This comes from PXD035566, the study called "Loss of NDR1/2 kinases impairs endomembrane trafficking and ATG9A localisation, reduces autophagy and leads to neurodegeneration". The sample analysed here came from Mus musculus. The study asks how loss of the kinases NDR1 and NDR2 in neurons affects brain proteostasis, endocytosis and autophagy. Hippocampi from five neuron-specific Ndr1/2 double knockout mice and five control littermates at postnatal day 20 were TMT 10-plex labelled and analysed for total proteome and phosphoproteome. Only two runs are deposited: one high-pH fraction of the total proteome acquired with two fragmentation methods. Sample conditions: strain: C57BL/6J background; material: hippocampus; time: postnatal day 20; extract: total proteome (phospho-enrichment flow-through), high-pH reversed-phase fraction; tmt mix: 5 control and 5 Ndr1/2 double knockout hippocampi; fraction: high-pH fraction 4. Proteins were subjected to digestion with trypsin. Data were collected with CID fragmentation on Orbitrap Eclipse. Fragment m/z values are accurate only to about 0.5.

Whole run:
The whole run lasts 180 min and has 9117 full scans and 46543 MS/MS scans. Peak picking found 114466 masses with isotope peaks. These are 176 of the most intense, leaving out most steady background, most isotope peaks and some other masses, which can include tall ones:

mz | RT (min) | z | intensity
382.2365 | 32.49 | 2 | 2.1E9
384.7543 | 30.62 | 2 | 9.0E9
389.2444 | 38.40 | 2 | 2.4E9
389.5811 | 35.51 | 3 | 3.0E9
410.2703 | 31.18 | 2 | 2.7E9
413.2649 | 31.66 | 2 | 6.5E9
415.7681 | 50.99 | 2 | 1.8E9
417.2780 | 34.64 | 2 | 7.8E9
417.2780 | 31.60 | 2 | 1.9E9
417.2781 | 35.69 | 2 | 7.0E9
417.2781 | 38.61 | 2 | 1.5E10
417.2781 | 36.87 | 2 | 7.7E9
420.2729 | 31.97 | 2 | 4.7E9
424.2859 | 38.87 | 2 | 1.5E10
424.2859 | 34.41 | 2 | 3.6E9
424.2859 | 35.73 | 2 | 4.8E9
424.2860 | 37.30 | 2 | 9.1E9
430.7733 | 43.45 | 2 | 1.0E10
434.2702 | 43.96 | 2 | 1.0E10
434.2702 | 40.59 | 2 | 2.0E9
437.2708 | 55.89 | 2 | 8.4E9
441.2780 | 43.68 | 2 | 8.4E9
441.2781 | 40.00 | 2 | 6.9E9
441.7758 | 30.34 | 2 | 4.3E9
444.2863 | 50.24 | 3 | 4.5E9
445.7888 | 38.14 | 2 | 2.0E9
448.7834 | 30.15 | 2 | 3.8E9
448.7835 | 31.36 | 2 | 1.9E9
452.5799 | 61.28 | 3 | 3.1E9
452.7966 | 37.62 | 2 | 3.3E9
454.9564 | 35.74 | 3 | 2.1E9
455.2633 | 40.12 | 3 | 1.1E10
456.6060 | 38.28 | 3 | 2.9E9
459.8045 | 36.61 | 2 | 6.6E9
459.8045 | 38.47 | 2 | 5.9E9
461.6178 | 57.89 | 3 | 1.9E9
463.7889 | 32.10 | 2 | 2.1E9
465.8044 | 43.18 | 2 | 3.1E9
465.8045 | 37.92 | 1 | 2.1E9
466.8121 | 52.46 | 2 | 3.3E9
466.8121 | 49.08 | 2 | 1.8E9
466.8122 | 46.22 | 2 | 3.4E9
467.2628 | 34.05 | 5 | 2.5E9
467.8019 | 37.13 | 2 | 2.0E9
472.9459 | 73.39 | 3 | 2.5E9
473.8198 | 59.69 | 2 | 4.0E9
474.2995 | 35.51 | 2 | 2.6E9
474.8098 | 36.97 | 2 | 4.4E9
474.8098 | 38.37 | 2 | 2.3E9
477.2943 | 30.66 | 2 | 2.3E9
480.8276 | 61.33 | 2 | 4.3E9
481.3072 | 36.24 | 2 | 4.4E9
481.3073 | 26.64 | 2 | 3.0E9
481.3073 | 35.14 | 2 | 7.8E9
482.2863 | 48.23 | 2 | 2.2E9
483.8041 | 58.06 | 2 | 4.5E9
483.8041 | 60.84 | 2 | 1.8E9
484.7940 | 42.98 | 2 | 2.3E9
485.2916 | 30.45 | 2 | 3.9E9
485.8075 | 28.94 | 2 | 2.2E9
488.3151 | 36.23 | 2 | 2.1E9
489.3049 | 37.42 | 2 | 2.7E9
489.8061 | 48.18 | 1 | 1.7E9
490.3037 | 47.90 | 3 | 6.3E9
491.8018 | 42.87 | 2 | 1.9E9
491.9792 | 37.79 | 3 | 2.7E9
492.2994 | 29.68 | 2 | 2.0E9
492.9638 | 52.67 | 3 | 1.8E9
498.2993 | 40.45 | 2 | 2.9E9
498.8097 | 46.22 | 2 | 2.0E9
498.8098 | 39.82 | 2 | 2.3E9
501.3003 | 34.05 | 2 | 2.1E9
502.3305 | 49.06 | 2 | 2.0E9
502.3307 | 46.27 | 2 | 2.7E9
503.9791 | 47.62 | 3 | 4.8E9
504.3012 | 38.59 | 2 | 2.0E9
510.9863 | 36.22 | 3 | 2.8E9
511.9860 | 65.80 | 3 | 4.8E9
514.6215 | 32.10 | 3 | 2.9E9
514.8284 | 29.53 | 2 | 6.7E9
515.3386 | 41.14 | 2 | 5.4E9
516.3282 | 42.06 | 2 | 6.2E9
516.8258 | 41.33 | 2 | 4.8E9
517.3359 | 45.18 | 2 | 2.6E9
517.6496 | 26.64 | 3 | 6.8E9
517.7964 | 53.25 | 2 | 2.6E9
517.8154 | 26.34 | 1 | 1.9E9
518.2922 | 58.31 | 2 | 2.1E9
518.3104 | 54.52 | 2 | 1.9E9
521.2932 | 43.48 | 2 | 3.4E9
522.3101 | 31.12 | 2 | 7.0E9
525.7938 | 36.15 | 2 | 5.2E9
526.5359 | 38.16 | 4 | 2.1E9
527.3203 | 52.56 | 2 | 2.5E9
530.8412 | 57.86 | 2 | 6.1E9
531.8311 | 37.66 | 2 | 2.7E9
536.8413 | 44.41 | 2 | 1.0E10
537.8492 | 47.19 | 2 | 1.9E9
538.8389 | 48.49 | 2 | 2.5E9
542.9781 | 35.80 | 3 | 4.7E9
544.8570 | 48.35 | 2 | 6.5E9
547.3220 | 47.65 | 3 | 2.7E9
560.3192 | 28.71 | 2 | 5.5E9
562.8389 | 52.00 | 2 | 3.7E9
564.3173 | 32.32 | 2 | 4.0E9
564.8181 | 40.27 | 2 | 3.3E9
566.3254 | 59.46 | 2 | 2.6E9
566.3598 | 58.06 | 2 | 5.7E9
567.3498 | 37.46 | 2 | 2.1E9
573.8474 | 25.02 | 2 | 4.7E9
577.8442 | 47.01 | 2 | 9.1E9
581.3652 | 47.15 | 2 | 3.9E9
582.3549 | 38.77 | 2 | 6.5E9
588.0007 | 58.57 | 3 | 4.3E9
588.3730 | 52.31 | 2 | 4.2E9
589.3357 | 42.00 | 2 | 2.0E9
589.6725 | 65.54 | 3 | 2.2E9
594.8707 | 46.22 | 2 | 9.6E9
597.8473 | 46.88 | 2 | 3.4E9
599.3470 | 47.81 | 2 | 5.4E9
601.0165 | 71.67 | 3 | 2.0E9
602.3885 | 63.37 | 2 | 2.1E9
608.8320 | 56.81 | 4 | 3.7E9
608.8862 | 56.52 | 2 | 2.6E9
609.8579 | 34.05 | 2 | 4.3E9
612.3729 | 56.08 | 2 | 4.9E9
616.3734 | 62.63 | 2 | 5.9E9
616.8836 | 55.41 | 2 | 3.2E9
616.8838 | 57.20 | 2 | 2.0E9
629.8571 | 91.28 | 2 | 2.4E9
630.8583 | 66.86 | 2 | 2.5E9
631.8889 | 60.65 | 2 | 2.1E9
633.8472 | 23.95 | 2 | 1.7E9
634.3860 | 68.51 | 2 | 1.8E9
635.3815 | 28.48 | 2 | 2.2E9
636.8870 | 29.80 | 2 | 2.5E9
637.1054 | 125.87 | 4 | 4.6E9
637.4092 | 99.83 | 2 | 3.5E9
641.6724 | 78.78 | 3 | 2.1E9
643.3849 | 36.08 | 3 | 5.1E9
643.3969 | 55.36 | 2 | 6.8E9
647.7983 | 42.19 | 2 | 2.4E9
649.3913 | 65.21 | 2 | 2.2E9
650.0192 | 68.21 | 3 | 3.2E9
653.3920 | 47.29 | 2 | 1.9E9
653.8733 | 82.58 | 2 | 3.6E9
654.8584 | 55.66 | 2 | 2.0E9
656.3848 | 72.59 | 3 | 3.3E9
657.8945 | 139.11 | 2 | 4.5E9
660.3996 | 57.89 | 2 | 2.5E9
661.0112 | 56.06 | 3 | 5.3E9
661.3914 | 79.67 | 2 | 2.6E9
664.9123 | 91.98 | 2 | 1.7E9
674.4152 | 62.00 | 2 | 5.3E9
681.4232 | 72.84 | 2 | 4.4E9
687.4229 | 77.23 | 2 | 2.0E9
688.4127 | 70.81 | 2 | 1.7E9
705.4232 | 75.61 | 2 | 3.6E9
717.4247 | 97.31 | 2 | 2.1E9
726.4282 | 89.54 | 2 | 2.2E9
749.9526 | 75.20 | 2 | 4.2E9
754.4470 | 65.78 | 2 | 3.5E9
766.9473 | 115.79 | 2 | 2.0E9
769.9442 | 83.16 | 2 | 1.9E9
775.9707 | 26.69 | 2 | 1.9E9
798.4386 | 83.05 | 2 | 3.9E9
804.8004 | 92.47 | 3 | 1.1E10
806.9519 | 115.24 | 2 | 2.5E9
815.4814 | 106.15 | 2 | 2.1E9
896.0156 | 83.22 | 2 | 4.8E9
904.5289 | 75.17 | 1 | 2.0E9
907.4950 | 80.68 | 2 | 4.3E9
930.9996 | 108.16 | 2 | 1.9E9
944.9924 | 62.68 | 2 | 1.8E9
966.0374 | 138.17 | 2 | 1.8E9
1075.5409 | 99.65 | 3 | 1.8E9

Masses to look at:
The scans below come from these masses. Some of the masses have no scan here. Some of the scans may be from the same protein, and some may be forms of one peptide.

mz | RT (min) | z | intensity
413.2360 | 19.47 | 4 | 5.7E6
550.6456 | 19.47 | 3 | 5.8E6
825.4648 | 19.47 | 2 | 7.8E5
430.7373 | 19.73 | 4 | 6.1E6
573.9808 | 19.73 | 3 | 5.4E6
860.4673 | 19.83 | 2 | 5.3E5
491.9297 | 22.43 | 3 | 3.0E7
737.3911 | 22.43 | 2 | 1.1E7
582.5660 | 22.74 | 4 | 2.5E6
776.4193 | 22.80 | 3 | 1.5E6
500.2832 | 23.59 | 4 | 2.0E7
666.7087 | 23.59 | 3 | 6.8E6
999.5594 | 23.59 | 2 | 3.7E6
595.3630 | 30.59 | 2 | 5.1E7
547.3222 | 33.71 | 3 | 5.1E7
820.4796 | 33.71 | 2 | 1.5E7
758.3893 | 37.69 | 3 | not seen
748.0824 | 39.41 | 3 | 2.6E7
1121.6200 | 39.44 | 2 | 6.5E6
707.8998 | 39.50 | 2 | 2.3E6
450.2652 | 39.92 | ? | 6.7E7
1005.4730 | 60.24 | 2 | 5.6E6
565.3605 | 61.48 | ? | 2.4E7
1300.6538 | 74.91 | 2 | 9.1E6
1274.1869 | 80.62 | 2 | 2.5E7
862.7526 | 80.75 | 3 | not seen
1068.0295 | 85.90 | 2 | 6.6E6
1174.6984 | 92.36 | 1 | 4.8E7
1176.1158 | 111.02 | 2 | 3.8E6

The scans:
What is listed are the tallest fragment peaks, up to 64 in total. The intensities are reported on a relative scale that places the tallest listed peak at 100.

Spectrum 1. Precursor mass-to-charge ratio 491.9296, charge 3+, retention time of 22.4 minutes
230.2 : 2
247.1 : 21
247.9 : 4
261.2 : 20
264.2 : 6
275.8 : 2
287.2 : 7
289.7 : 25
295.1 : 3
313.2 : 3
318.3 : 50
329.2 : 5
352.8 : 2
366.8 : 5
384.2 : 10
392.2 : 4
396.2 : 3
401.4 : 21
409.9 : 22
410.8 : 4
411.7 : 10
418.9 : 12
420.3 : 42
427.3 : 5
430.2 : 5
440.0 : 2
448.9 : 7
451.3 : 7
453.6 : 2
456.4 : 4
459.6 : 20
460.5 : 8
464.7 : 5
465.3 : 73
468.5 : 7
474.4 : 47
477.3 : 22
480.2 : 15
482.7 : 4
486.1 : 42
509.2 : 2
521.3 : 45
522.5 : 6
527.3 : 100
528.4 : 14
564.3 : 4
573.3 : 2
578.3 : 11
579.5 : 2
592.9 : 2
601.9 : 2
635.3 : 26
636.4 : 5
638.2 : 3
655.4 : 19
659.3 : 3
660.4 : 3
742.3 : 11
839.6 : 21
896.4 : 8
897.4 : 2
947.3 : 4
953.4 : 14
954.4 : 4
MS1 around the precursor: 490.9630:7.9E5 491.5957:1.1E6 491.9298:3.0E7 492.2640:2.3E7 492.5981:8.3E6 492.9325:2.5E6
Putative peptide: (+229.16)-GPHGGPSQPTGPR (confidence 99%)
Matched peaks:
261.2 → b3++
287.2 → b1
289.7 → b4++
318.3 → b5++
329.2 → y3
366.8 → b6++
384.2 → b2
401.4 → b7-H2O++
411.7 → y8-NH3++ or y8-H2O++
420.3 → y8++
430.2 → y4
448.9 → y9++
465.3 → b8-H2O++
474.4 → b8++
477.3 → y10++
486.1 → p-H2O+++
521.3 → b3
527.3 → y5
528.4 → y5 13C
573.3 → b10++
578.3 → b4
601.9 → b11++
635.3 → b5
636.4 → b5 13C
655.4 → y6
742.3 → y7
896.4 → y9
897.4 → y9 13C
953.4 → y10
954.4 → y10 13C

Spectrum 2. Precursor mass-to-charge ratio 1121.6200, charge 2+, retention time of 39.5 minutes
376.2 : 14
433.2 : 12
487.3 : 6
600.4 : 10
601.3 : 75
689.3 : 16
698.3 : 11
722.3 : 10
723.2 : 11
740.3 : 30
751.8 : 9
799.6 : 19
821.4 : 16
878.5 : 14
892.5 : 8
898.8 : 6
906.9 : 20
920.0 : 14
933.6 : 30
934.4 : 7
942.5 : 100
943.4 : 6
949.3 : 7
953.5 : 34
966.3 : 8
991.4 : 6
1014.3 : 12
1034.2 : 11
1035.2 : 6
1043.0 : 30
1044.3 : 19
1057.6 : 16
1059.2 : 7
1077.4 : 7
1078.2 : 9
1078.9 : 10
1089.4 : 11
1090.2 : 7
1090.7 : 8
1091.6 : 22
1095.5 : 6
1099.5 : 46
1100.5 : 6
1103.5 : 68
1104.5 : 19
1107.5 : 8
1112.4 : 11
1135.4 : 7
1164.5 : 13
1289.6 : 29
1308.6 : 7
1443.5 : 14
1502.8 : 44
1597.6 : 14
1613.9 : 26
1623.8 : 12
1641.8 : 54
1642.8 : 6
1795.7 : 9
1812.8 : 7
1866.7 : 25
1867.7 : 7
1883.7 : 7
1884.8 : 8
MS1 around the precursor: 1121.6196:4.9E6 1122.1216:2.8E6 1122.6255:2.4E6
Putative peptide: (+229.16)-EAGPRPPGSGPGPGPTPGAK(+229.16) (confidence 99%)
Matched peaks:
376.2 → y1
601.3 → y4
722.3 → b5-H2O
723.2 → b5-NH3
740.3 → b5
751.8 → y15++
799.6 → y6
878.5 → y17++
906.9 → y18++
933.6 → y19-H2O++ or b19++
942.5 → y19++
953.5 → y8
991.4 → b8
1112.4 → p-H2O++
1135.4 → b10
1164.5 → y11
1289.6 → b12
1308.6 → y13
1443.5 → b14
1502.8 → y15
1623.8 → b16-H2O
1641.8 → b16
1642.8 → b16 13C
1812.8 → y18

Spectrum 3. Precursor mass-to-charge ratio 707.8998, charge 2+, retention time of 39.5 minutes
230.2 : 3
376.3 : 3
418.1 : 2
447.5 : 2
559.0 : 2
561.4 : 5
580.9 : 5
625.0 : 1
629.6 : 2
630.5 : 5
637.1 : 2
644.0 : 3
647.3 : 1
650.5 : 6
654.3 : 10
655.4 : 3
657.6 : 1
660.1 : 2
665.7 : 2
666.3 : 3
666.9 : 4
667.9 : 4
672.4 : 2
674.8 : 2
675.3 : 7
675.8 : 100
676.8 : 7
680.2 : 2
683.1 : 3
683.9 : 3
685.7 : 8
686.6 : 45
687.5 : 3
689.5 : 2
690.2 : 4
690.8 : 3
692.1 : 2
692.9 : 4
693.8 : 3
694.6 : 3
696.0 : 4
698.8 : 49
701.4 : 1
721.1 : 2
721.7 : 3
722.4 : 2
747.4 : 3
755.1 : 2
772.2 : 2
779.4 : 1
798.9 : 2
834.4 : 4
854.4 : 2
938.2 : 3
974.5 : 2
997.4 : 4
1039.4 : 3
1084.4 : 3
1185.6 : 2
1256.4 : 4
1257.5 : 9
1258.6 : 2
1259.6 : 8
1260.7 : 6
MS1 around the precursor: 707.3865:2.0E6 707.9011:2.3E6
Putative peptide: (+229.16)-TSYSSVNAK(+229.16) (confidence 99%)
Matched peaks:
376.3 → y1
418.1 → b2
561.4 → y3
698.8 → p-H2O++
747.4 → y5
755.1 → b5
834.4 → y6
997.4 → y7
1039.4 → b8
1084.4 → y8

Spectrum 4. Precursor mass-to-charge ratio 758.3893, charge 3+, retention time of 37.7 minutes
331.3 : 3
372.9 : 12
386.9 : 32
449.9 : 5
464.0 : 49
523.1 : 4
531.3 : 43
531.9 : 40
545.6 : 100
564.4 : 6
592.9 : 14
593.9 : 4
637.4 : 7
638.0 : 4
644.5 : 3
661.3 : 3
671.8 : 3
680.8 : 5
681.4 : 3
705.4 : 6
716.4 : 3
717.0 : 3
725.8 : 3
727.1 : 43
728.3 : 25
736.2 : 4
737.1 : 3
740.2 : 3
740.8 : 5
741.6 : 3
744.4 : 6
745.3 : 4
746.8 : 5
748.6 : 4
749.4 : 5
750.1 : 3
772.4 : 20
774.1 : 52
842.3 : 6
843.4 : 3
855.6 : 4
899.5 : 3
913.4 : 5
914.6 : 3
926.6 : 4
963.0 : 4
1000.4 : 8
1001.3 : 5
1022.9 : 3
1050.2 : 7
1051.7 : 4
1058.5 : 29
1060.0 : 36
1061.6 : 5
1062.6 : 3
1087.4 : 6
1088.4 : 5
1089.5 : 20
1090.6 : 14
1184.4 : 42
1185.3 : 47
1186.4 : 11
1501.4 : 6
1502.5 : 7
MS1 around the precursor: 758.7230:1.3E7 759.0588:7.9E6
Putative peptide: (+229.16)-K(+229.16)GQPGYPSSADYSQSSR (confidence 99%)
Matched peaks:
386.9 → b3++
464.0 → b5++
545.6 → b6++
592.9 → y11++
637.4 → b8++
680.8 → b9++
716.4 → b10++
727.1 → y6
744.4 → a3
772.4 → b3
774.1 → b11++
842.3 → y7
843.4 → y7 13C
913.4 → y8
914.6 → y8 13C
926.6 → b5
963.0 → b14++
1000.4 → y9
1001.3 → y9 13C
1050.2 → b16++
1087.4 → y10
1089.5 → b6
1090.6 → b6 13C
1184.4 → y11
1501.4 → y14

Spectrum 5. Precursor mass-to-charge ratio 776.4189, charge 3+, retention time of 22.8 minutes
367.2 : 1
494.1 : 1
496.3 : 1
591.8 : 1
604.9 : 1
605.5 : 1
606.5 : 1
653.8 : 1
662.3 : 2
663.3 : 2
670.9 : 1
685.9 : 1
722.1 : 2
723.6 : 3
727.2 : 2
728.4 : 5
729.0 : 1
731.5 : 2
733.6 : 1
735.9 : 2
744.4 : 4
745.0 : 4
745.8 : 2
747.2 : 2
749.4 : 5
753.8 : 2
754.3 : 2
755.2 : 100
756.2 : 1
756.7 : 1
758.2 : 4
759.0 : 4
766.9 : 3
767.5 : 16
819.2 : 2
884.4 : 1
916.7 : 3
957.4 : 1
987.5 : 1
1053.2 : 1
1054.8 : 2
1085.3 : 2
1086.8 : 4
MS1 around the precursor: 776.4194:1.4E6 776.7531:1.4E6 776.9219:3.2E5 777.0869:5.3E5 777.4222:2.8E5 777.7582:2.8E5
Putative peptide: (+229.16)-HEARPHPQASPAPAM(+15.99)QK(+229.16) (confidence 99%)
Matched peaks:
723.6 → b4
754.3 → y12++
755.2 → b12++
916.7 → y15++

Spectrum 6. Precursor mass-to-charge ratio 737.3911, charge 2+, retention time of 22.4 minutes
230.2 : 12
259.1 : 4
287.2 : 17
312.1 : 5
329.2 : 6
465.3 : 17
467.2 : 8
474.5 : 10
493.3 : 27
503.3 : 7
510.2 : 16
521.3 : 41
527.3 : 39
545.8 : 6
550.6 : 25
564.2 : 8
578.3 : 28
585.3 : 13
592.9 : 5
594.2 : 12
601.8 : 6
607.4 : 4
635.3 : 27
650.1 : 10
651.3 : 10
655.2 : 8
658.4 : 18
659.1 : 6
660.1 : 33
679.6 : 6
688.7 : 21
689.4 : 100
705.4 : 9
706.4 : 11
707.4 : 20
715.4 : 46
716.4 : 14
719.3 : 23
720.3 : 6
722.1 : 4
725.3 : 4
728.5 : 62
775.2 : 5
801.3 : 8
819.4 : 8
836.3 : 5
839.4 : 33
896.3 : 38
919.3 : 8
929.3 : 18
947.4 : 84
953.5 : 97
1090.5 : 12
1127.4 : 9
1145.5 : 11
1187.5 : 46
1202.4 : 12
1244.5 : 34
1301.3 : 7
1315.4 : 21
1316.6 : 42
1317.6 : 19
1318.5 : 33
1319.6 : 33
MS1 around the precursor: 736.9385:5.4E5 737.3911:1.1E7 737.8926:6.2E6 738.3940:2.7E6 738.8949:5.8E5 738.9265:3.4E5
The same neutral mass as scan 1, at another charge and at about the same time. Shared peaks include scan 1's b5, b8++, b11++, y3, y5, y6, y9 and y10.
Putative peptide: (+229.16)-GPHGGPSQPTGPR (confidence 99%)
Matched peaks:
259.1 → a1
287.2 → b1
312.1 → y3-NH3
329.2 → y3
474.5 → b8++
493.3 → a3
503.3 → b3-H2O
510.2 → y5-NH3
521.3 → b3
527.3 → y5
545.8 → y11++
578.3 → b4
585.3 → y12-H2O++
601.8 → b11++
607.4 → a5
635.3 → b5
655.2 → y6
725.3 → y7-NH3
728.5 → p-H2O++
801.3 → b7-H2O
819.4 → b7
839.4 → y8
896.3 → y9
947.4 → b8
953.5 → y10
1090.5 → y11
1145.5 → b10
1187.5 → y12

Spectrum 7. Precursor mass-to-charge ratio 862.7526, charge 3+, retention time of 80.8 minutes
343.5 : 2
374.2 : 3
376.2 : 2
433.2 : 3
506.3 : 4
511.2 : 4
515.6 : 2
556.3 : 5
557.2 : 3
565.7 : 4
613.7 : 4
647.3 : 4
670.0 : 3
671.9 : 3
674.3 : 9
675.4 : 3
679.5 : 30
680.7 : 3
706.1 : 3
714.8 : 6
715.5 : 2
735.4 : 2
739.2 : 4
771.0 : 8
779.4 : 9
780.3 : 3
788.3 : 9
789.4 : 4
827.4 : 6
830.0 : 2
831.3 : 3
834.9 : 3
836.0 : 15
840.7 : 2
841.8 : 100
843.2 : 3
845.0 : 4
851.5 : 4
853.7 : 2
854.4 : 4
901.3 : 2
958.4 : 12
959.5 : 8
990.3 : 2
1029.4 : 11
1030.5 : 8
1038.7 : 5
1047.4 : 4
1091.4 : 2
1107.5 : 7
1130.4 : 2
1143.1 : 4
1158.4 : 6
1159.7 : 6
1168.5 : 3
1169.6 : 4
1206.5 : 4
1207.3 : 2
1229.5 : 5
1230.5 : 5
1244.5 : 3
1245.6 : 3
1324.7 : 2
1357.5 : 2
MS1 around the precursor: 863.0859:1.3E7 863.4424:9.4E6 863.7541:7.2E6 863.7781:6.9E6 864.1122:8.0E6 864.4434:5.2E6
Putative peptide: (+229.16)-LYSSM(+15.99)SDTNLAEAGLNYHAQR (confidence 99%)
Matched peaks:
374.2 → y3
506.3 → b2
511.2 → y4
671.9 → y12++
674.3 → y5
675.4 → y5 13C
679.5 → b10++
714.8 → b11++
779.4 → y14++ or b12++
788.3 → y6
789.4 → y6 13C
827.4 → b5
958.4 → y8
959.5 → y8 13C
1029.4 → b7 or y9
1130.4 → b8
1206.5 → b20++
1229.5 → y11
1230.5 → y11 13C
1244.5 → b9
1245.6 → b9 13C

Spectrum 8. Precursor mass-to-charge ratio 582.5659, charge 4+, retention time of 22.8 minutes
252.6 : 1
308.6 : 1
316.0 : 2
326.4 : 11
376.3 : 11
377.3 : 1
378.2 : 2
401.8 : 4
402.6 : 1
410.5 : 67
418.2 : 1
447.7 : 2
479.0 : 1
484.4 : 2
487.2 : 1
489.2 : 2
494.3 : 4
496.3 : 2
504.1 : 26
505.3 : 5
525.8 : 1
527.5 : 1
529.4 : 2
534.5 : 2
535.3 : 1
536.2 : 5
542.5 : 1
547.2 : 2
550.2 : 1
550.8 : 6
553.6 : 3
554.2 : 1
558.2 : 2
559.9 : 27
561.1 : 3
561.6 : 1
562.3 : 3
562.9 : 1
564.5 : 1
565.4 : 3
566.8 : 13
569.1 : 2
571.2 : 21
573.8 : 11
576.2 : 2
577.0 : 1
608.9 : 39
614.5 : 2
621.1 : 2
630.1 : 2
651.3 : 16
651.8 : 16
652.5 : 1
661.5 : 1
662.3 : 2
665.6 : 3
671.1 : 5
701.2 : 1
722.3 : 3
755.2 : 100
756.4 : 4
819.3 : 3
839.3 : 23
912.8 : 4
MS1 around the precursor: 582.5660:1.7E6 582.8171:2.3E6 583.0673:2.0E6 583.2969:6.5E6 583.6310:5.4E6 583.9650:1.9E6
Putative peptide: (+229.16)-HEARPHPQASPAPAM(+15.99)QK(+229.16) (confidence 99%)
Matched peaks:
326.4 → y3++
376.3 → y1
377.3 → y1 13C
410.5 → y5++ or b5++
494.3 → y7++
504.1 → y2
559.9 → b14+++
608.9 → b15+++
651.3 → y3
671.1 → b10++
722.3 → y4
755.2 → b12++
819.3 → y5
839.3 → b14++

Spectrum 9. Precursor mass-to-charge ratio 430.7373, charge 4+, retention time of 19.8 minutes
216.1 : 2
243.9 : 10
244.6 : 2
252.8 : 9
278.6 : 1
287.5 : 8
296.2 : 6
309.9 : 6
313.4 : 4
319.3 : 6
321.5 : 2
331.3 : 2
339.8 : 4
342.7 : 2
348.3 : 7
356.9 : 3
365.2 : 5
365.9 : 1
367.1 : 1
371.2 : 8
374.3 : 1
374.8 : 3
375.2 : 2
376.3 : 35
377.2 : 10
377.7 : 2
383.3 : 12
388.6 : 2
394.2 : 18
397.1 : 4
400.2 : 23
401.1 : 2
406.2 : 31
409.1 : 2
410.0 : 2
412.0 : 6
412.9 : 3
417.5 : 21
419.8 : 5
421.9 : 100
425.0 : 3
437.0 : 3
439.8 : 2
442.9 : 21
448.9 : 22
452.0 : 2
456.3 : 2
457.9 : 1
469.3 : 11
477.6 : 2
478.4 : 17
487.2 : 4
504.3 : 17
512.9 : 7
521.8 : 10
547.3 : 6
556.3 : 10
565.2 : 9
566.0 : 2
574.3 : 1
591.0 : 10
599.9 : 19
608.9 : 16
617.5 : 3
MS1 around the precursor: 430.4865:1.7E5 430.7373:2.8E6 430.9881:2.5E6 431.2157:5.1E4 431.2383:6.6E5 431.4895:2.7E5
Putative peptide: (+229.16)-HHGGHTVSSSQK(+229.16) (confidence 99%)
Matched peaks:
252.8 → b2++ or y2++
376.3 → y1
377.2 → y1 13C
383.3 → y5++
406.2 → y10+++ or b10+++
469.3 → b7-H2O++
478.4 → b7++
504.3 → y2 or b2
521.8 → b8++
556.3 → b9-H2O++
565.2 → b9++
599.9 → b10-H2O++ or y10-H2O++
608.9 → b10++ or y10++

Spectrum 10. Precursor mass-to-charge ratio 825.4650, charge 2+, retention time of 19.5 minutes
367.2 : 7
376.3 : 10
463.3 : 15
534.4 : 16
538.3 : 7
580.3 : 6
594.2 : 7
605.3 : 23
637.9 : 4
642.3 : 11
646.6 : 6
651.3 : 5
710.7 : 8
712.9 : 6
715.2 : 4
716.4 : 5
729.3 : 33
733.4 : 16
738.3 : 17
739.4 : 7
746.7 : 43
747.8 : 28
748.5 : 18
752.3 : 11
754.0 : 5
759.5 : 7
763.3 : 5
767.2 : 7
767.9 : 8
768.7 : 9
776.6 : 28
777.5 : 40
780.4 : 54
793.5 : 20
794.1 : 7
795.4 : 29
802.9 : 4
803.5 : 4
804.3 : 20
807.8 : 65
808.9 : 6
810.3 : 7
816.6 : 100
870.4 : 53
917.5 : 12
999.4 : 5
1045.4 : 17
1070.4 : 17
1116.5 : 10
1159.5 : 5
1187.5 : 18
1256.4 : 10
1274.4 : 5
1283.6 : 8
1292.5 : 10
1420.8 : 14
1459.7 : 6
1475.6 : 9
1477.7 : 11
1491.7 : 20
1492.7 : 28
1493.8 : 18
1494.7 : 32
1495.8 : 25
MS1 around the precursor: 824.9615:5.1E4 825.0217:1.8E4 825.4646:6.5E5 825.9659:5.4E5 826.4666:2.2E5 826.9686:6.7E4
Putative peptide: (+229.16)-HGRAEHQAASK(+229.16) (confidence 99%)
Matched peaks:
367.2 → b1
376.3 → y1
463.3 → y2
534.4 → y3
580.3 → b3
594.2 → b9++
605.3 → y4
637.9 → b10++
642.3 → y10++
651.3 → b4
715.2 → y5-H2O
716.4 → y5-NH3
733.4 → y5
763.3 → b5-NH3
780.4 → b5
816.6 → p-H2O++
870.4 → y6
917.5 → b6
999.4 → y7
1045.4 → b7
1070.4 → y8
1116.5 → b8
1159.5 → a9
1187.5 → b9
1274.4 → b10
1283.6 → y10

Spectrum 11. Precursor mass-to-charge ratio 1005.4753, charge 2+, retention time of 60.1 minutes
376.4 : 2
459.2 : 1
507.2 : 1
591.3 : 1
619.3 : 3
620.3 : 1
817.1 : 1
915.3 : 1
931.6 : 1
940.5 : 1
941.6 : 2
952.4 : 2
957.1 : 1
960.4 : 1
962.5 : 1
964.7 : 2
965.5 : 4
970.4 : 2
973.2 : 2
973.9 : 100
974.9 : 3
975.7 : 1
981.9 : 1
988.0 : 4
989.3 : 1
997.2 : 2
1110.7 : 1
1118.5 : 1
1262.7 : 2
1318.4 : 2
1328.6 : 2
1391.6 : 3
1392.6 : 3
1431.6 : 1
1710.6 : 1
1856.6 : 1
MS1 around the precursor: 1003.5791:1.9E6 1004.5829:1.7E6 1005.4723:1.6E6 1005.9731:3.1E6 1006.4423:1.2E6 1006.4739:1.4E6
Putative peptide: (+229.16)-ASAC(+57.02)PLC(+57.02)QAELNM(+15.99)GSR (confidence 90%)
Matched peaks:
619.3 → b4
620.3 → b4 13C
1391.6 → y12
1392.6 → y12 13C

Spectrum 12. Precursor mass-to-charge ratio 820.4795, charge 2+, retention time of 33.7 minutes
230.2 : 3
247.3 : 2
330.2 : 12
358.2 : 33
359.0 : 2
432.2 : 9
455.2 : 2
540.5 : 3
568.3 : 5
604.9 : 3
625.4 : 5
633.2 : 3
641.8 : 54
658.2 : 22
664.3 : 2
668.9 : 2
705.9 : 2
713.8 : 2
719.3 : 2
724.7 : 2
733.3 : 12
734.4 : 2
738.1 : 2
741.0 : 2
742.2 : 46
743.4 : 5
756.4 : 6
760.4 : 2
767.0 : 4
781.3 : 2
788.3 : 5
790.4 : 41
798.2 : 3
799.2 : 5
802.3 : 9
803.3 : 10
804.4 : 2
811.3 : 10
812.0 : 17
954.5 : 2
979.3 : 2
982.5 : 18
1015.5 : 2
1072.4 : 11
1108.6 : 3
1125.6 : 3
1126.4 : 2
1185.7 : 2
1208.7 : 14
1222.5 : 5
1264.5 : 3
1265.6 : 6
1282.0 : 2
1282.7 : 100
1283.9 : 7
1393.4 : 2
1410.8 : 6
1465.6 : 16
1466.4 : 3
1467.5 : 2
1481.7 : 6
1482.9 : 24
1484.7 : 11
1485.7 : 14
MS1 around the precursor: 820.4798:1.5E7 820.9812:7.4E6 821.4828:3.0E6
Putative peptide: (+229.16)-QPLGK(+229.16)PEQER (confidence 99%)
Matched peaks:
330.2 → a1
358.2 → b1
359.0 → b1 13C
432.2 → y3
455.2 → b2
568.3 → b3
604.9 → b7++
625.4 → b4
641.8 → y9++
658.2 → y5
733.3 → b9++
811.3 → p-H2O++
982.5 → b5
1072.4 → y7
1185.7 → y8
1208.7 → b7
1264.5 → y9-H2O
1265.6 → y9-NH3
1282.7 → y9
1283.9 → y9 13C
1465.6 → b9

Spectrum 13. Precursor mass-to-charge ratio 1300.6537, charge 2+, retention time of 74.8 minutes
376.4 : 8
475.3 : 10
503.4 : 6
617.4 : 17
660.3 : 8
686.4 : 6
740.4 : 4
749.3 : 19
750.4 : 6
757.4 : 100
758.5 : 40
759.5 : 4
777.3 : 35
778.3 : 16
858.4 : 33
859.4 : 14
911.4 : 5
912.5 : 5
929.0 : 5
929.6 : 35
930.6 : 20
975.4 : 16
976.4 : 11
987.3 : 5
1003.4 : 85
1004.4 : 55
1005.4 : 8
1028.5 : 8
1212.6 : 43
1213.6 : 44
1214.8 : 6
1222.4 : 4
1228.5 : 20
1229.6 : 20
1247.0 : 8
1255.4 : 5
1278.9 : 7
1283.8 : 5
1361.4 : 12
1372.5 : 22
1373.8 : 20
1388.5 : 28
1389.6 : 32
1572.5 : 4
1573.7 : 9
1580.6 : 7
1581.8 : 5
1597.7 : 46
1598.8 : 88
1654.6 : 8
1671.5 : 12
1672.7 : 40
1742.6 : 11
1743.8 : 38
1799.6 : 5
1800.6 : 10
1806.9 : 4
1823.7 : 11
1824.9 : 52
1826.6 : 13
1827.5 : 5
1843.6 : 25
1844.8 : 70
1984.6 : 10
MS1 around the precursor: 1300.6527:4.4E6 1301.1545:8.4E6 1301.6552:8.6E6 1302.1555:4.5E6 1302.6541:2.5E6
Putative peptide: (+229.16)-C(+57.02)LNC(+57.02)PEPQC(+57.02)PSVATPGQVK(+229.16) (confidence 99%)
Matched peaks:
376.4 → y1
475.3 → y2
503.4 → b2
617.4 → b3
660.3 → y4
740.4 → y5-NH3
749.3 → a4
757.4 → y5
758.5 → y5 13C
777.3 → b4
778.3 → b4 13C
858.4 → y6
859.4 → y6 13C
911.4 → y7-H2O
929.6 → y7
930.6 → y7 13C
975.4 → a6
1003.4 → b6
1004.4 → b6 13C
1028.5 → y8
1212.6 → y10
1228.5 → b8
1229.6 → b8 13C
1372.5 → y11
1388.5 → b9
1572.5 → b11
1597.7 → y13
1654.6 → b12-NH3
1742.6 → b13
1806.9 → y15-NH3

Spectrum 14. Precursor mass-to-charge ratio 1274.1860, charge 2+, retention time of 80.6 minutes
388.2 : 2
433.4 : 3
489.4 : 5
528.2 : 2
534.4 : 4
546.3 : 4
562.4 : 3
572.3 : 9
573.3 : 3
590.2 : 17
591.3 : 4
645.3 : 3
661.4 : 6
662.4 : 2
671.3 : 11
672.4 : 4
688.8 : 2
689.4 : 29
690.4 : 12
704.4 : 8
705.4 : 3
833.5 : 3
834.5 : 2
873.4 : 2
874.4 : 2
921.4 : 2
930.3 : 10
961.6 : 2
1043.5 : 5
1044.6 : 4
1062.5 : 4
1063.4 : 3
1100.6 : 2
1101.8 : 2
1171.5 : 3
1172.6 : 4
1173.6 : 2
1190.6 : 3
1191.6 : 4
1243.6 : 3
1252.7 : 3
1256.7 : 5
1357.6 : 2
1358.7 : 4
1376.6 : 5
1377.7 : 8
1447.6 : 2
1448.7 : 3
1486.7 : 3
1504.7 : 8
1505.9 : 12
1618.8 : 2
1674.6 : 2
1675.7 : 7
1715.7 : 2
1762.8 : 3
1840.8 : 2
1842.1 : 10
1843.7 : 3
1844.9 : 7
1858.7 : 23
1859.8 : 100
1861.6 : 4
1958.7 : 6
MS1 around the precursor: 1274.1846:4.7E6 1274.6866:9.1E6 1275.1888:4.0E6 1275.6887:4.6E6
Putative peptide: (+229.16)-SATTVPSGLGAGEQTQEGLTGK(+229.16) (confidence 99%)
Matched peaks:
388.2 → b2
433.4 → y2
534.4 → y3
572.3 → b4-H2O
573.3 → b4-H2O 13C
590.2 → b4
591.3 → b4 13C
661.4 → a5
671.3 → b5-H2O
672.4 → b5-H2O 13C
688.8 → y11++
689.4 → b5
690.4 → b5 13C
704.4 → y5
705.4 → y5 13C
833.5 → y6
834.5 → y6 13C
873.4 → b7
930.3 → b8
961.6 → y7
1043.5 → b9
1062.5 → y8
1063.4 → y8 13C
1100.6 → b10
1101.8 → b10 13C
1171.5 → b11
1172.6 → y9-H2O
1190.6 → y9
1357.6 → b13
1358.7 → y11-H2O
1376.6 → y11
1447.6 → y12
1486.7 → y13-H2O
1504.7 → y13
1840.8 → y17-H2O
1858.7 → y17

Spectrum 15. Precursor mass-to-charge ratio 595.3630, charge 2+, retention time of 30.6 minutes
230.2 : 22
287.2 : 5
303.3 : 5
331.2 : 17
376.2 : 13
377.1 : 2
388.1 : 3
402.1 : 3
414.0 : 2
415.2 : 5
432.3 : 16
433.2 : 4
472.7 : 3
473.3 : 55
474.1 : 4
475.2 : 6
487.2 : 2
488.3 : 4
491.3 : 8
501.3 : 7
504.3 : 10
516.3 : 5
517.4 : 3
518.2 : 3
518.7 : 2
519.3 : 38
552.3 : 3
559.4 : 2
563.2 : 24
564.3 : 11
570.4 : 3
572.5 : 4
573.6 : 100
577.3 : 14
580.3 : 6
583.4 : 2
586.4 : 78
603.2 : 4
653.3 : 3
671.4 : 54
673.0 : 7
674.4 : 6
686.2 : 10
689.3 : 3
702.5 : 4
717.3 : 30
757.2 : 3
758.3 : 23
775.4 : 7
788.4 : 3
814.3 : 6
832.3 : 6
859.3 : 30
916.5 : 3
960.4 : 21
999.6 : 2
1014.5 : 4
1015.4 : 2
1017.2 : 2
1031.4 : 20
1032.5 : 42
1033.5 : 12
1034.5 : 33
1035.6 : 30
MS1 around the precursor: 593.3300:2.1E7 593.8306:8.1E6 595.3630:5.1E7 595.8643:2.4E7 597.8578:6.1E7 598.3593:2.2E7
Putative peptide: (+229.16)-TTSPTPK(+229.16) (confidence 90%)
Matched peaks:
303.3 → a1
331.2 → b1
376.2 → y1
377.1 → y1 13C
432.3 → b2
433.2 → b2 13C
473.3 → y2
474.1 → y2 13C
491.3 → a3
501.3 → b3-H2O
519.3 → b3
586.4 → p-H2O++
653.3 → y4-H2O
671.4 → y4
717.3 → b5
758.3 → y5
814.3 → b6
859.3 → y6

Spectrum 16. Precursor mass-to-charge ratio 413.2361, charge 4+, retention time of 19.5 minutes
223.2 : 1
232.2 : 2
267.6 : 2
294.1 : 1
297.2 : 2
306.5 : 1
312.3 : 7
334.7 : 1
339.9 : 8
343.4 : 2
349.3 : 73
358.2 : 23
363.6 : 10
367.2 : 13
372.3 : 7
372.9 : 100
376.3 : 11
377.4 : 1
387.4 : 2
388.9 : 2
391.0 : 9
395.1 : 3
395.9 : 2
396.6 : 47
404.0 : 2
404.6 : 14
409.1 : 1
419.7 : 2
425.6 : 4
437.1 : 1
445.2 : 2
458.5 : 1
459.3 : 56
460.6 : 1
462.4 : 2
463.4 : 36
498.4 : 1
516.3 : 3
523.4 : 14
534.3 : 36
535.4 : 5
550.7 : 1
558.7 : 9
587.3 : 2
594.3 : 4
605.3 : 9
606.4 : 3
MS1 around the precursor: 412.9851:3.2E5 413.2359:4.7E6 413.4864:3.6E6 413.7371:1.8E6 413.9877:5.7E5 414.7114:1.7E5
Same neutral mass as scan 10, in a different charge state and at about the same time. Recurring here: that scan's b9++, y1, y2, y3 and y4.
Putative peptide: (+229.16)-HGRAEHQAASK(+229.16) (confidence 99%)
Matched peaks:
267.6 → y3++
349.3 → b7+++
358.2 → y1-H2O or y5-H2O++
367.2 → b1 or y5++
372.9 → b8+++
376.3 → y1
377.4 → y1 13C
391.0 → b5++
396.6 → b9+++
459.3 → b6++
463.4 → y2
516.3 → y3-H2O
523.4 → b7++
534.3 → y3
535.4 → y3 13C
558.7 → b8++
594.3 → b9++
605.3 → y4
606.4 → y4 13C

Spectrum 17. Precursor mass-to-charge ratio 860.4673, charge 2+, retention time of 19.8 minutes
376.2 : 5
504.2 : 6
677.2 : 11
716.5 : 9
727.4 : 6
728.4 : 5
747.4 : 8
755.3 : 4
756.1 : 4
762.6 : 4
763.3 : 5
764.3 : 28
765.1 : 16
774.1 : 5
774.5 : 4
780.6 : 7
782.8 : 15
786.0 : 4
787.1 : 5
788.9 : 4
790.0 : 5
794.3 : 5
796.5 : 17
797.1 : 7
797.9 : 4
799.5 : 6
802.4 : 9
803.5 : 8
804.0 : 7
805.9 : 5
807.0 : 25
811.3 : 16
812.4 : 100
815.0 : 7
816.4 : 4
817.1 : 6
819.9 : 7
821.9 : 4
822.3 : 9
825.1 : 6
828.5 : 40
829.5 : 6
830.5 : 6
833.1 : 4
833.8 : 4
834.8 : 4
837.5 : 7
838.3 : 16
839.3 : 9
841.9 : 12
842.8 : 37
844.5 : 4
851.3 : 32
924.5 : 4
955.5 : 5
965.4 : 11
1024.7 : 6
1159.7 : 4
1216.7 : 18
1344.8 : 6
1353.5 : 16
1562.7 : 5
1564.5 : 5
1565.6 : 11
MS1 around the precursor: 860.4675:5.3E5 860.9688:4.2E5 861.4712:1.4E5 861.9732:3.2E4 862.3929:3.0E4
Putative peptide: (+229.16)-HHGGHTVSSSQK(+229.16) (confidence 99%)
Matched peaks:
376.2 → y1
677.2 → y11++
727.4 → a5
755.3 → b5
838.3 → b6-H2O
839.3 → b6-H2O 13C
851.3 → p-H2O++
955.5 → b7
965.4 → y7
1216.7 → y10 or b10
1353.5 → y11

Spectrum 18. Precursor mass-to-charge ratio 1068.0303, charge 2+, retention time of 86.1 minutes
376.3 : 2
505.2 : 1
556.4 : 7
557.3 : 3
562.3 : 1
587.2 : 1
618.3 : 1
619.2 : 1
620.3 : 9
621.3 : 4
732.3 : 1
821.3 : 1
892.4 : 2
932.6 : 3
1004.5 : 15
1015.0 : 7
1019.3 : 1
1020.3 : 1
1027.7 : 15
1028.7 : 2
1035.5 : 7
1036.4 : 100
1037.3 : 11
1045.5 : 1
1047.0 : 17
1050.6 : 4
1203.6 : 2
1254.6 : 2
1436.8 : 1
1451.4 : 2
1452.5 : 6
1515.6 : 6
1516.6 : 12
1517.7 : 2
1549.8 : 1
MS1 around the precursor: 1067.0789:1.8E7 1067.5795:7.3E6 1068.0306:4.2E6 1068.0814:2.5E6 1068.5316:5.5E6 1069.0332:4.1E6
Putative peptide: (+229.16)-QFLNAESAYM(+15.99)DPM(+15.99)K(+229.16) (confidence 90%)
Matched peaks:
376.3 → y1
618.3 → b3
620.3 → y3
621.3 → y3 13C
932.6 → b6
1045.5 → y6
1515.6 → b11

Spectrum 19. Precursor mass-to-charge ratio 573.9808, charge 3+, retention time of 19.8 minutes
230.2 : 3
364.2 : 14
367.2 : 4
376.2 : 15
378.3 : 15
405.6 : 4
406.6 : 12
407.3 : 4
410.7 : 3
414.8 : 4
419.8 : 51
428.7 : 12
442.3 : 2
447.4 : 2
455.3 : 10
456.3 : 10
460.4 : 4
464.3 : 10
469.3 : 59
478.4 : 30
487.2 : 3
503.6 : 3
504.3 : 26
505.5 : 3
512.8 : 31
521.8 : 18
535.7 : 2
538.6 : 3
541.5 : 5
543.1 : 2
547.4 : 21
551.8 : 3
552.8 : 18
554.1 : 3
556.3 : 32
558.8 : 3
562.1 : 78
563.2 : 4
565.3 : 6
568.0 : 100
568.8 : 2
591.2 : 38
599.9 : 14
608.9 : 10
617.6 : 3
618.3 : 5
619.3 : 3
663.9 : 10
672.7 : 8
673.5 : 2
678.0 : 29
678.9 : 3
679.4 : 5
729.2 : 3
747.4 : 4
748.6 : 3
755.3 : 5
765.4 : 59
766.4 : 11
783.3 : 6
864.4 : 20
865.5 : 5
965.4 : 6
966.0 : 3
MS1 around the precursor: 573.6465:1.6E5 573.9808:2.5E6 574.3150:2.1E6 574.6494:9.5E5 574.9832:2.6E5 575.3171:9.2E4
The same neutral mass as scan 9, at another charge and at about the same time. The peaks in common include that scan's b7++, b8++, b9++ and y1.
Putative peptide: (+229.16)-HHGGHTVSSSQK(+229.16) (confidence 99%)
Matched peaks:
367.2 → b1
376.2 → y1
378.3 → b5++
419.8 → b6-H2O++
428.7 → b6++
469.3 → b7-H2O++
478.4 → b7++
504.3 → y2 or b2
512.8 → b8-H2O++
521.8 → b8++
551.8 → y8++
556.3 → b9-H2O++
565.3 → b9++
568.0 → p-H2O+++
591.2 → y3
599.9 → b10-H2O++ or y10-H2O++
608.9 → b10++ or y10++
618.3 → b4
619.3 → b4 13C
663.9 → b11-H2O++
747.4 → y5-H2O
755.3 → b5
765.4 → y5
766.4 → y5 13C
864.4 → y6
865.5 → y6 13C
965.4 → y7

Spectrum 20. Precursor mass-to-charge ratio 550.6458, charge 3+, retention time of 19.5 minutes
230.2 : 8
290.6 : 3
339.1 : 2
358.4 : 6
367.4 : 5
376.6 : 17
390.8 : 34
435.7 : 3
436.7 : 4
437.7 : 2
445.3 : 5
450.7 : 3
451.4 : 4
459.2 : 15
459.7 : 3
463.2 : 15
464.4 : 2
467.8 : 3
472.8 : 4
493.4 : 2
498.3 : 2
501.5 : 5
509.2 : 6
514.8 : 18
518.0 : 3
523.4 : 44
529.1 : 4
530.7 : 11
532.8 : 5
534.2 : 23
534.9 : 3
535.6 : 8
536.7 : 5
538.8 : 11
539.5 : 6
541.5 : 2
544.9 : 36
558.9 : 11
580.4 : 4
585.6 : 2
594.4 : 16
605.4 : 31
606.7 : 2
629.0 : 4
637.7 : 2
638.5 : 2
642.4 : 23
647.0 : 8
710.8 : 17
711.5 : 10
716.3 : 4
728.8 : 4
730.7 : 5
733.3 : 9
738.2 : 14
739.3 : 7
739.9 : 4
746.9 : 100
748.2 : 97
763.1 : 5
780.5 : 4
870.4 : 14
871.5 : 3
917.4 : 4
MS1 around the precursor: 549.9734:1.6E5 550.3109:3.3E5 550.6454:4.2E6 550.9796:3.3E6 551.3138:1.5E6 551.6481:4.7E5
The same neutral mass as scan 10, at another charge and at about the same time. Shared peaks include scan 10's b6, b9++, y2, y3, y4, y5, y6 and y10++.
Putative peptide: (+229.16)-HGRAEHQAASK(+229.16) (confidence 99%)
Matched peaks:
390.8 → b5++
435.7 → y6++
459.2 → b6++
463.2 → y2
464.4 → y2 13C
523.4 → b7++
534.2 → y3
544.9 → p-H2O+++
558.9 → b8++
580.4 → b3
594.4 → b9++
605.4 → y4
642.4 → y10++
733.3 → y5
780.5 → b5
870.4 → y6
871.5 → y6 13C
917.4 → b6

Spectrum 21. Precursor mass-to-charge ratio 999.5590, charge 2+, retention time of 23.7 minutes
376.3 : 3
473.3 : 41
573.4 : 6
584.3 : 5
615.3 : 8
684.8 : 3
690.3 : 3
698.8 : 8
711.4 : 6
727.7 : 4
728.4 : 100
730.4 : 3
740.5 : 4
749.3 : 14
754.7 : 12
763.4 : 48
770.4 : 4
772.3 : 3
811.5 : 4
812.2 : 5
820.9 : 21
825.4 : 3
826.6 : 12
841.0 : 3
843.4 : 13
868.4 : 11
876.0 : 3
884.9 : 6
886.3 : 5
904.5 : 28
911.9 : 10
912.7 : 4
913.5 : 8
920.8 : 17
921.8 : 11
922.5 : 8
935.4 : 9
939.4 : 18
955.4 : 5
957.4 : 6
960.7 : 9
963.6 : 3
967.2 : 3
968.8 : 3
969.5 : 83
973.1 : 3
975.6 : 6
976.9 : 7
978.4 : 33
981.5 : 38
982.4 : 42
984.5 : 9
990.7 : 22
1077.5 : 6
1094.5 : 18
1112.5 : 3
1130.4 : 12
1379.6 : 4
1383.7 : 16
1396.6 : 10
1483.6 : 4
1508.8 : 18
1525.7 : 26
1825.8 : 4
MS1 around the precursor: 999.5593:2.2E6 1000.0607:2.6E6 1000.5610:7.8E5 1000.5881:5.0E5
Putative peptide: (+229.16)-ASARPRPESSQEPK(+229.16) (confidence 99%)
Matched peaks:
376.3 → y1
473.3 → y2
584.3 → y3-H2O
615.3 → b4
698.8 → b11++
730.4 → y4
763.4 → b12++
770.4 → y11++
868.4 → b6
904.5 → y6
990.7 → p-H2O++
1077.5 → b8-NH3
1094.5 → b8
1112.5 → y8-H2O
1130.4 → y8
1379.6 → b11-NH3
1383.7 → y10
1396.6 → b11
1508.8 → b12-NH3
1525.7 → b12

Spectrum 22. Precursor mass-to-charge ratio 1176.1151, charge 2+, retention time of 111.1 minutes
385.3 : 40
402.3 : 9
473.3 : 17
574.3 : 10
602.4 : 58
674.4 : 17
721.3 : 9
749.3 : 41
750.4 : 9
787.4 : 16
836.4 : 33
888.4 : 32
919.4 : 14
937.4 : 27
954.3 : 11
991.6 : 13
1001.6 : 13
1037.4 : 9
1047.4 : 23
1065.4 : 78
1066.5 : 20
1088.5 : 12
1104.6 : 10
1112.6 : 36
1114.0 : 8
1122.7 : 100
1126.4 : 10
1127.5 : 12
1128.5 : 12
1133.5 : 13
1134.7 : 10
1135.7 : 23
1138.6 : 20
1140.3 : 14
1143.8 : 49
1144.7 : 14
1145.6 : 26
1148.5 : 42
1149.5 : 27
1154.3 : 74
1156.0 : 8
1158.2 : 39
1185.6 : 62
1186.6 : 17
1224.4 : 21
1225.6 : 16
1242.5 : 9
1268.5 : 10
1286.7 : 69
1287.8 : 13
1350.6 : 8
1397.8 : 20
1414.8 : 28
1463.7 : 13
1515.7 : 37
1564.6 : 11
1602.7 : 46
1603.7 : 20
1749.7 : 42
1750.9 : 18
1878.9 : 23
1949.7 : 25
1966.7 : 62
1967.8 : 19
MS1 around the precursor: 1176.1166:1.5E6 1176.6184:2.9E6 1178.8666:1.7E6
Putative peptide: (+229.16)-ATAEFSTQTPSLTLSSDIPR (confidence 99%)
Matched peaks:
385.3 → y3
402.3 → b2
473.3 → b3
574.3 → a4
602.4 → b4
674.4 → y6
721.3 → a5
749.3 → b5
750.4 → b5 13C
787.4 → y7
836.4 → b6
888.4 → y8
919.4 → b7-H2O
937.4 → b7
1001.6 → y9
1037.4 → a8
1047.4 → b8-H2O
1065.4 → b8
1066.5 → b8 13C
1088.5 → y10
1138.6 → a9
1148.5 → b9-H2O
1185.6 → y11
1186.6 → y11 13C
1268.5 → y12-H2O
1286.7 → y12
1287.8 → y12 13C
1350.6 → b11
1414.8 → y13
1463.7 → b12
1515.7 → y14
1564.6 → b13
1602.7 → y15
1603.7 → y15 13C
1749.7 → y16
1878.9 → y17
1949.7 → y18 or b17-NH3
1966.7 → b17
1967.8 → b17 13C

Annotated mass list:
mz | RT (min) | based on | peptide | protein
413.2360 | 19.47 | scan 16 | (+229.16)-HGRAEHQAASK(+229.16) | Bsn
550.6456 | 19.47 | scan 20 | (+229.16)-HGRAEHQAASK(+229.16) | Bsn
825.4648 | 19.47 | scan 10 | (+229.16)-HGRAEHQAASK(+229.16) | Bsn
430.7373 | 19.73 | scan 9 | (+229.16)-HHGGHTVSSSQK(+229.16) | Bsn
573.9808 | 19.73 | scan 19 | (+229.16)-HHGGHTVSSSQK(+229.16) | Bsn
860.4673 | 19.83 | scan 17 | (+229.16)-HHGGHTVSSSQK(+229.16) | Bsn
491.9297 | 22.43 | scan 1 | (+229.16)-GPHGGPSQPTGPR | Bsn
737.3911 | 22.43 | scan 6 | (+229.16)-GPHGGPSQPTGPR | Bsn
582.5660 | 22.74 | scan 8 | (+229.16)-HEARPHPQASPAPAM(+15.99)QK(+229.16) | Bsn
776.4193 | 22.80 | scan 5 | (+229.16)-HEARPHPQASPAPAM(+15.99)QK(+229.16) | Bsn
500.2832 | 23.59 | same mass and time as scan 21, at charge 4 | (+229.16)-ASARPRPESSQEPK(+229.16) | Bsn
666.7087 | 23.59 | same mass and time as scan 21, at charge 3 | (+229.16)-ASARPRPESSQEPK(+229.16) | Bsn
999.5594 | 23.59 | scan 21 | (+229.16)-ASARPRPESSQEPK(+229.16) | Bsn
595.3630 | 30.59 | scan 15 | (+229.16)-TTSPTPK(+229.16) | Bsn
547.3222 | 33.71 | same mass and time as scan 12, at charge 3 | (+229.16)-QPLGK(+229.16)PEQER | Bsn
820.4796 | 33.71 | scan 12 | (+229.16)-QPLGK(+229.16)PEQER | Bsn
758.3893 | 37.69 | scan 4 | (+229.16)-K(+229.16)GQPGYPSSADYSQSSR | Bsn
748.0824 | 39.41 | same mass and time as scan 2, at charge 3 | (+229.16)-EAGPRPPGSGPGPGPTPGAK(+229.16) | Bsn
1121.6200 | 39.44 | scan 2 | (+229.16)-EAGPRPPGSGPGPGPTPGAK(+229.16) | Bsn
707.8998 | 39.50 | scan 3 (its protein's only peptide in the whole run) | (+229.16)-TSYSSVNAK(+229.16) | Ccser2 (rests on one peptide)
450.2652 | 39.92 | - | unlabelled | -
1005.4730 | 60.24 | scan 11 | (+229.16)-ASAC(+57.02)PLC(+57.02)QAELNM(+15.99)GSR | Bsn
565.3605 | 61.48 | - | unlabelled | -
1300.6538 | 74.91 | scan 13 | (+229.16)-C(+57.02)LNC(+57.02)PEPQC(+57.02)PSVATPGQVK(+229.16) | Rnf14
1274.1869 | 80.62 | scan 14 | (+229.16)-SATTVPSGLGAGEQTQEGLTGK(+229.16) | Bsn
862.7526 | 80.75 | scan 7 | (+229.16)-LYSSM(+15.99)SDTNLAEAGLNYHAQR | Bsn
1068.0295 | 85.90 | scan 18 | (+229.16)-QFLNAESAYM(+15.99)DPM(+15.99)K(+229.16) | Bsn
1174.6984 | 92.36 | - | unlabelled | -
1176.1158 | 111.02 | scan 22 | (+229.16)-ATAEFSTQTPSLTLSSDIPR | Bsn

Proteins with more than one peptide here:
- Scans 1, 2, 4, 5, 6, 7, 8, 9, 10, 11, 12, 14, 15, 16, 17, 18, 19, 20, 21 and 22: 14 peptides of Protein bassoon (Bsn, O88737). These scans cover residues 88-94, 253-262, 326-347, 392-411, 438-448, 461-476, 891-904, 1220-1232, 1300-1313, 1505-1524, 1985-2005, 3606-3617 and 3686-3719 of its 3942 residues.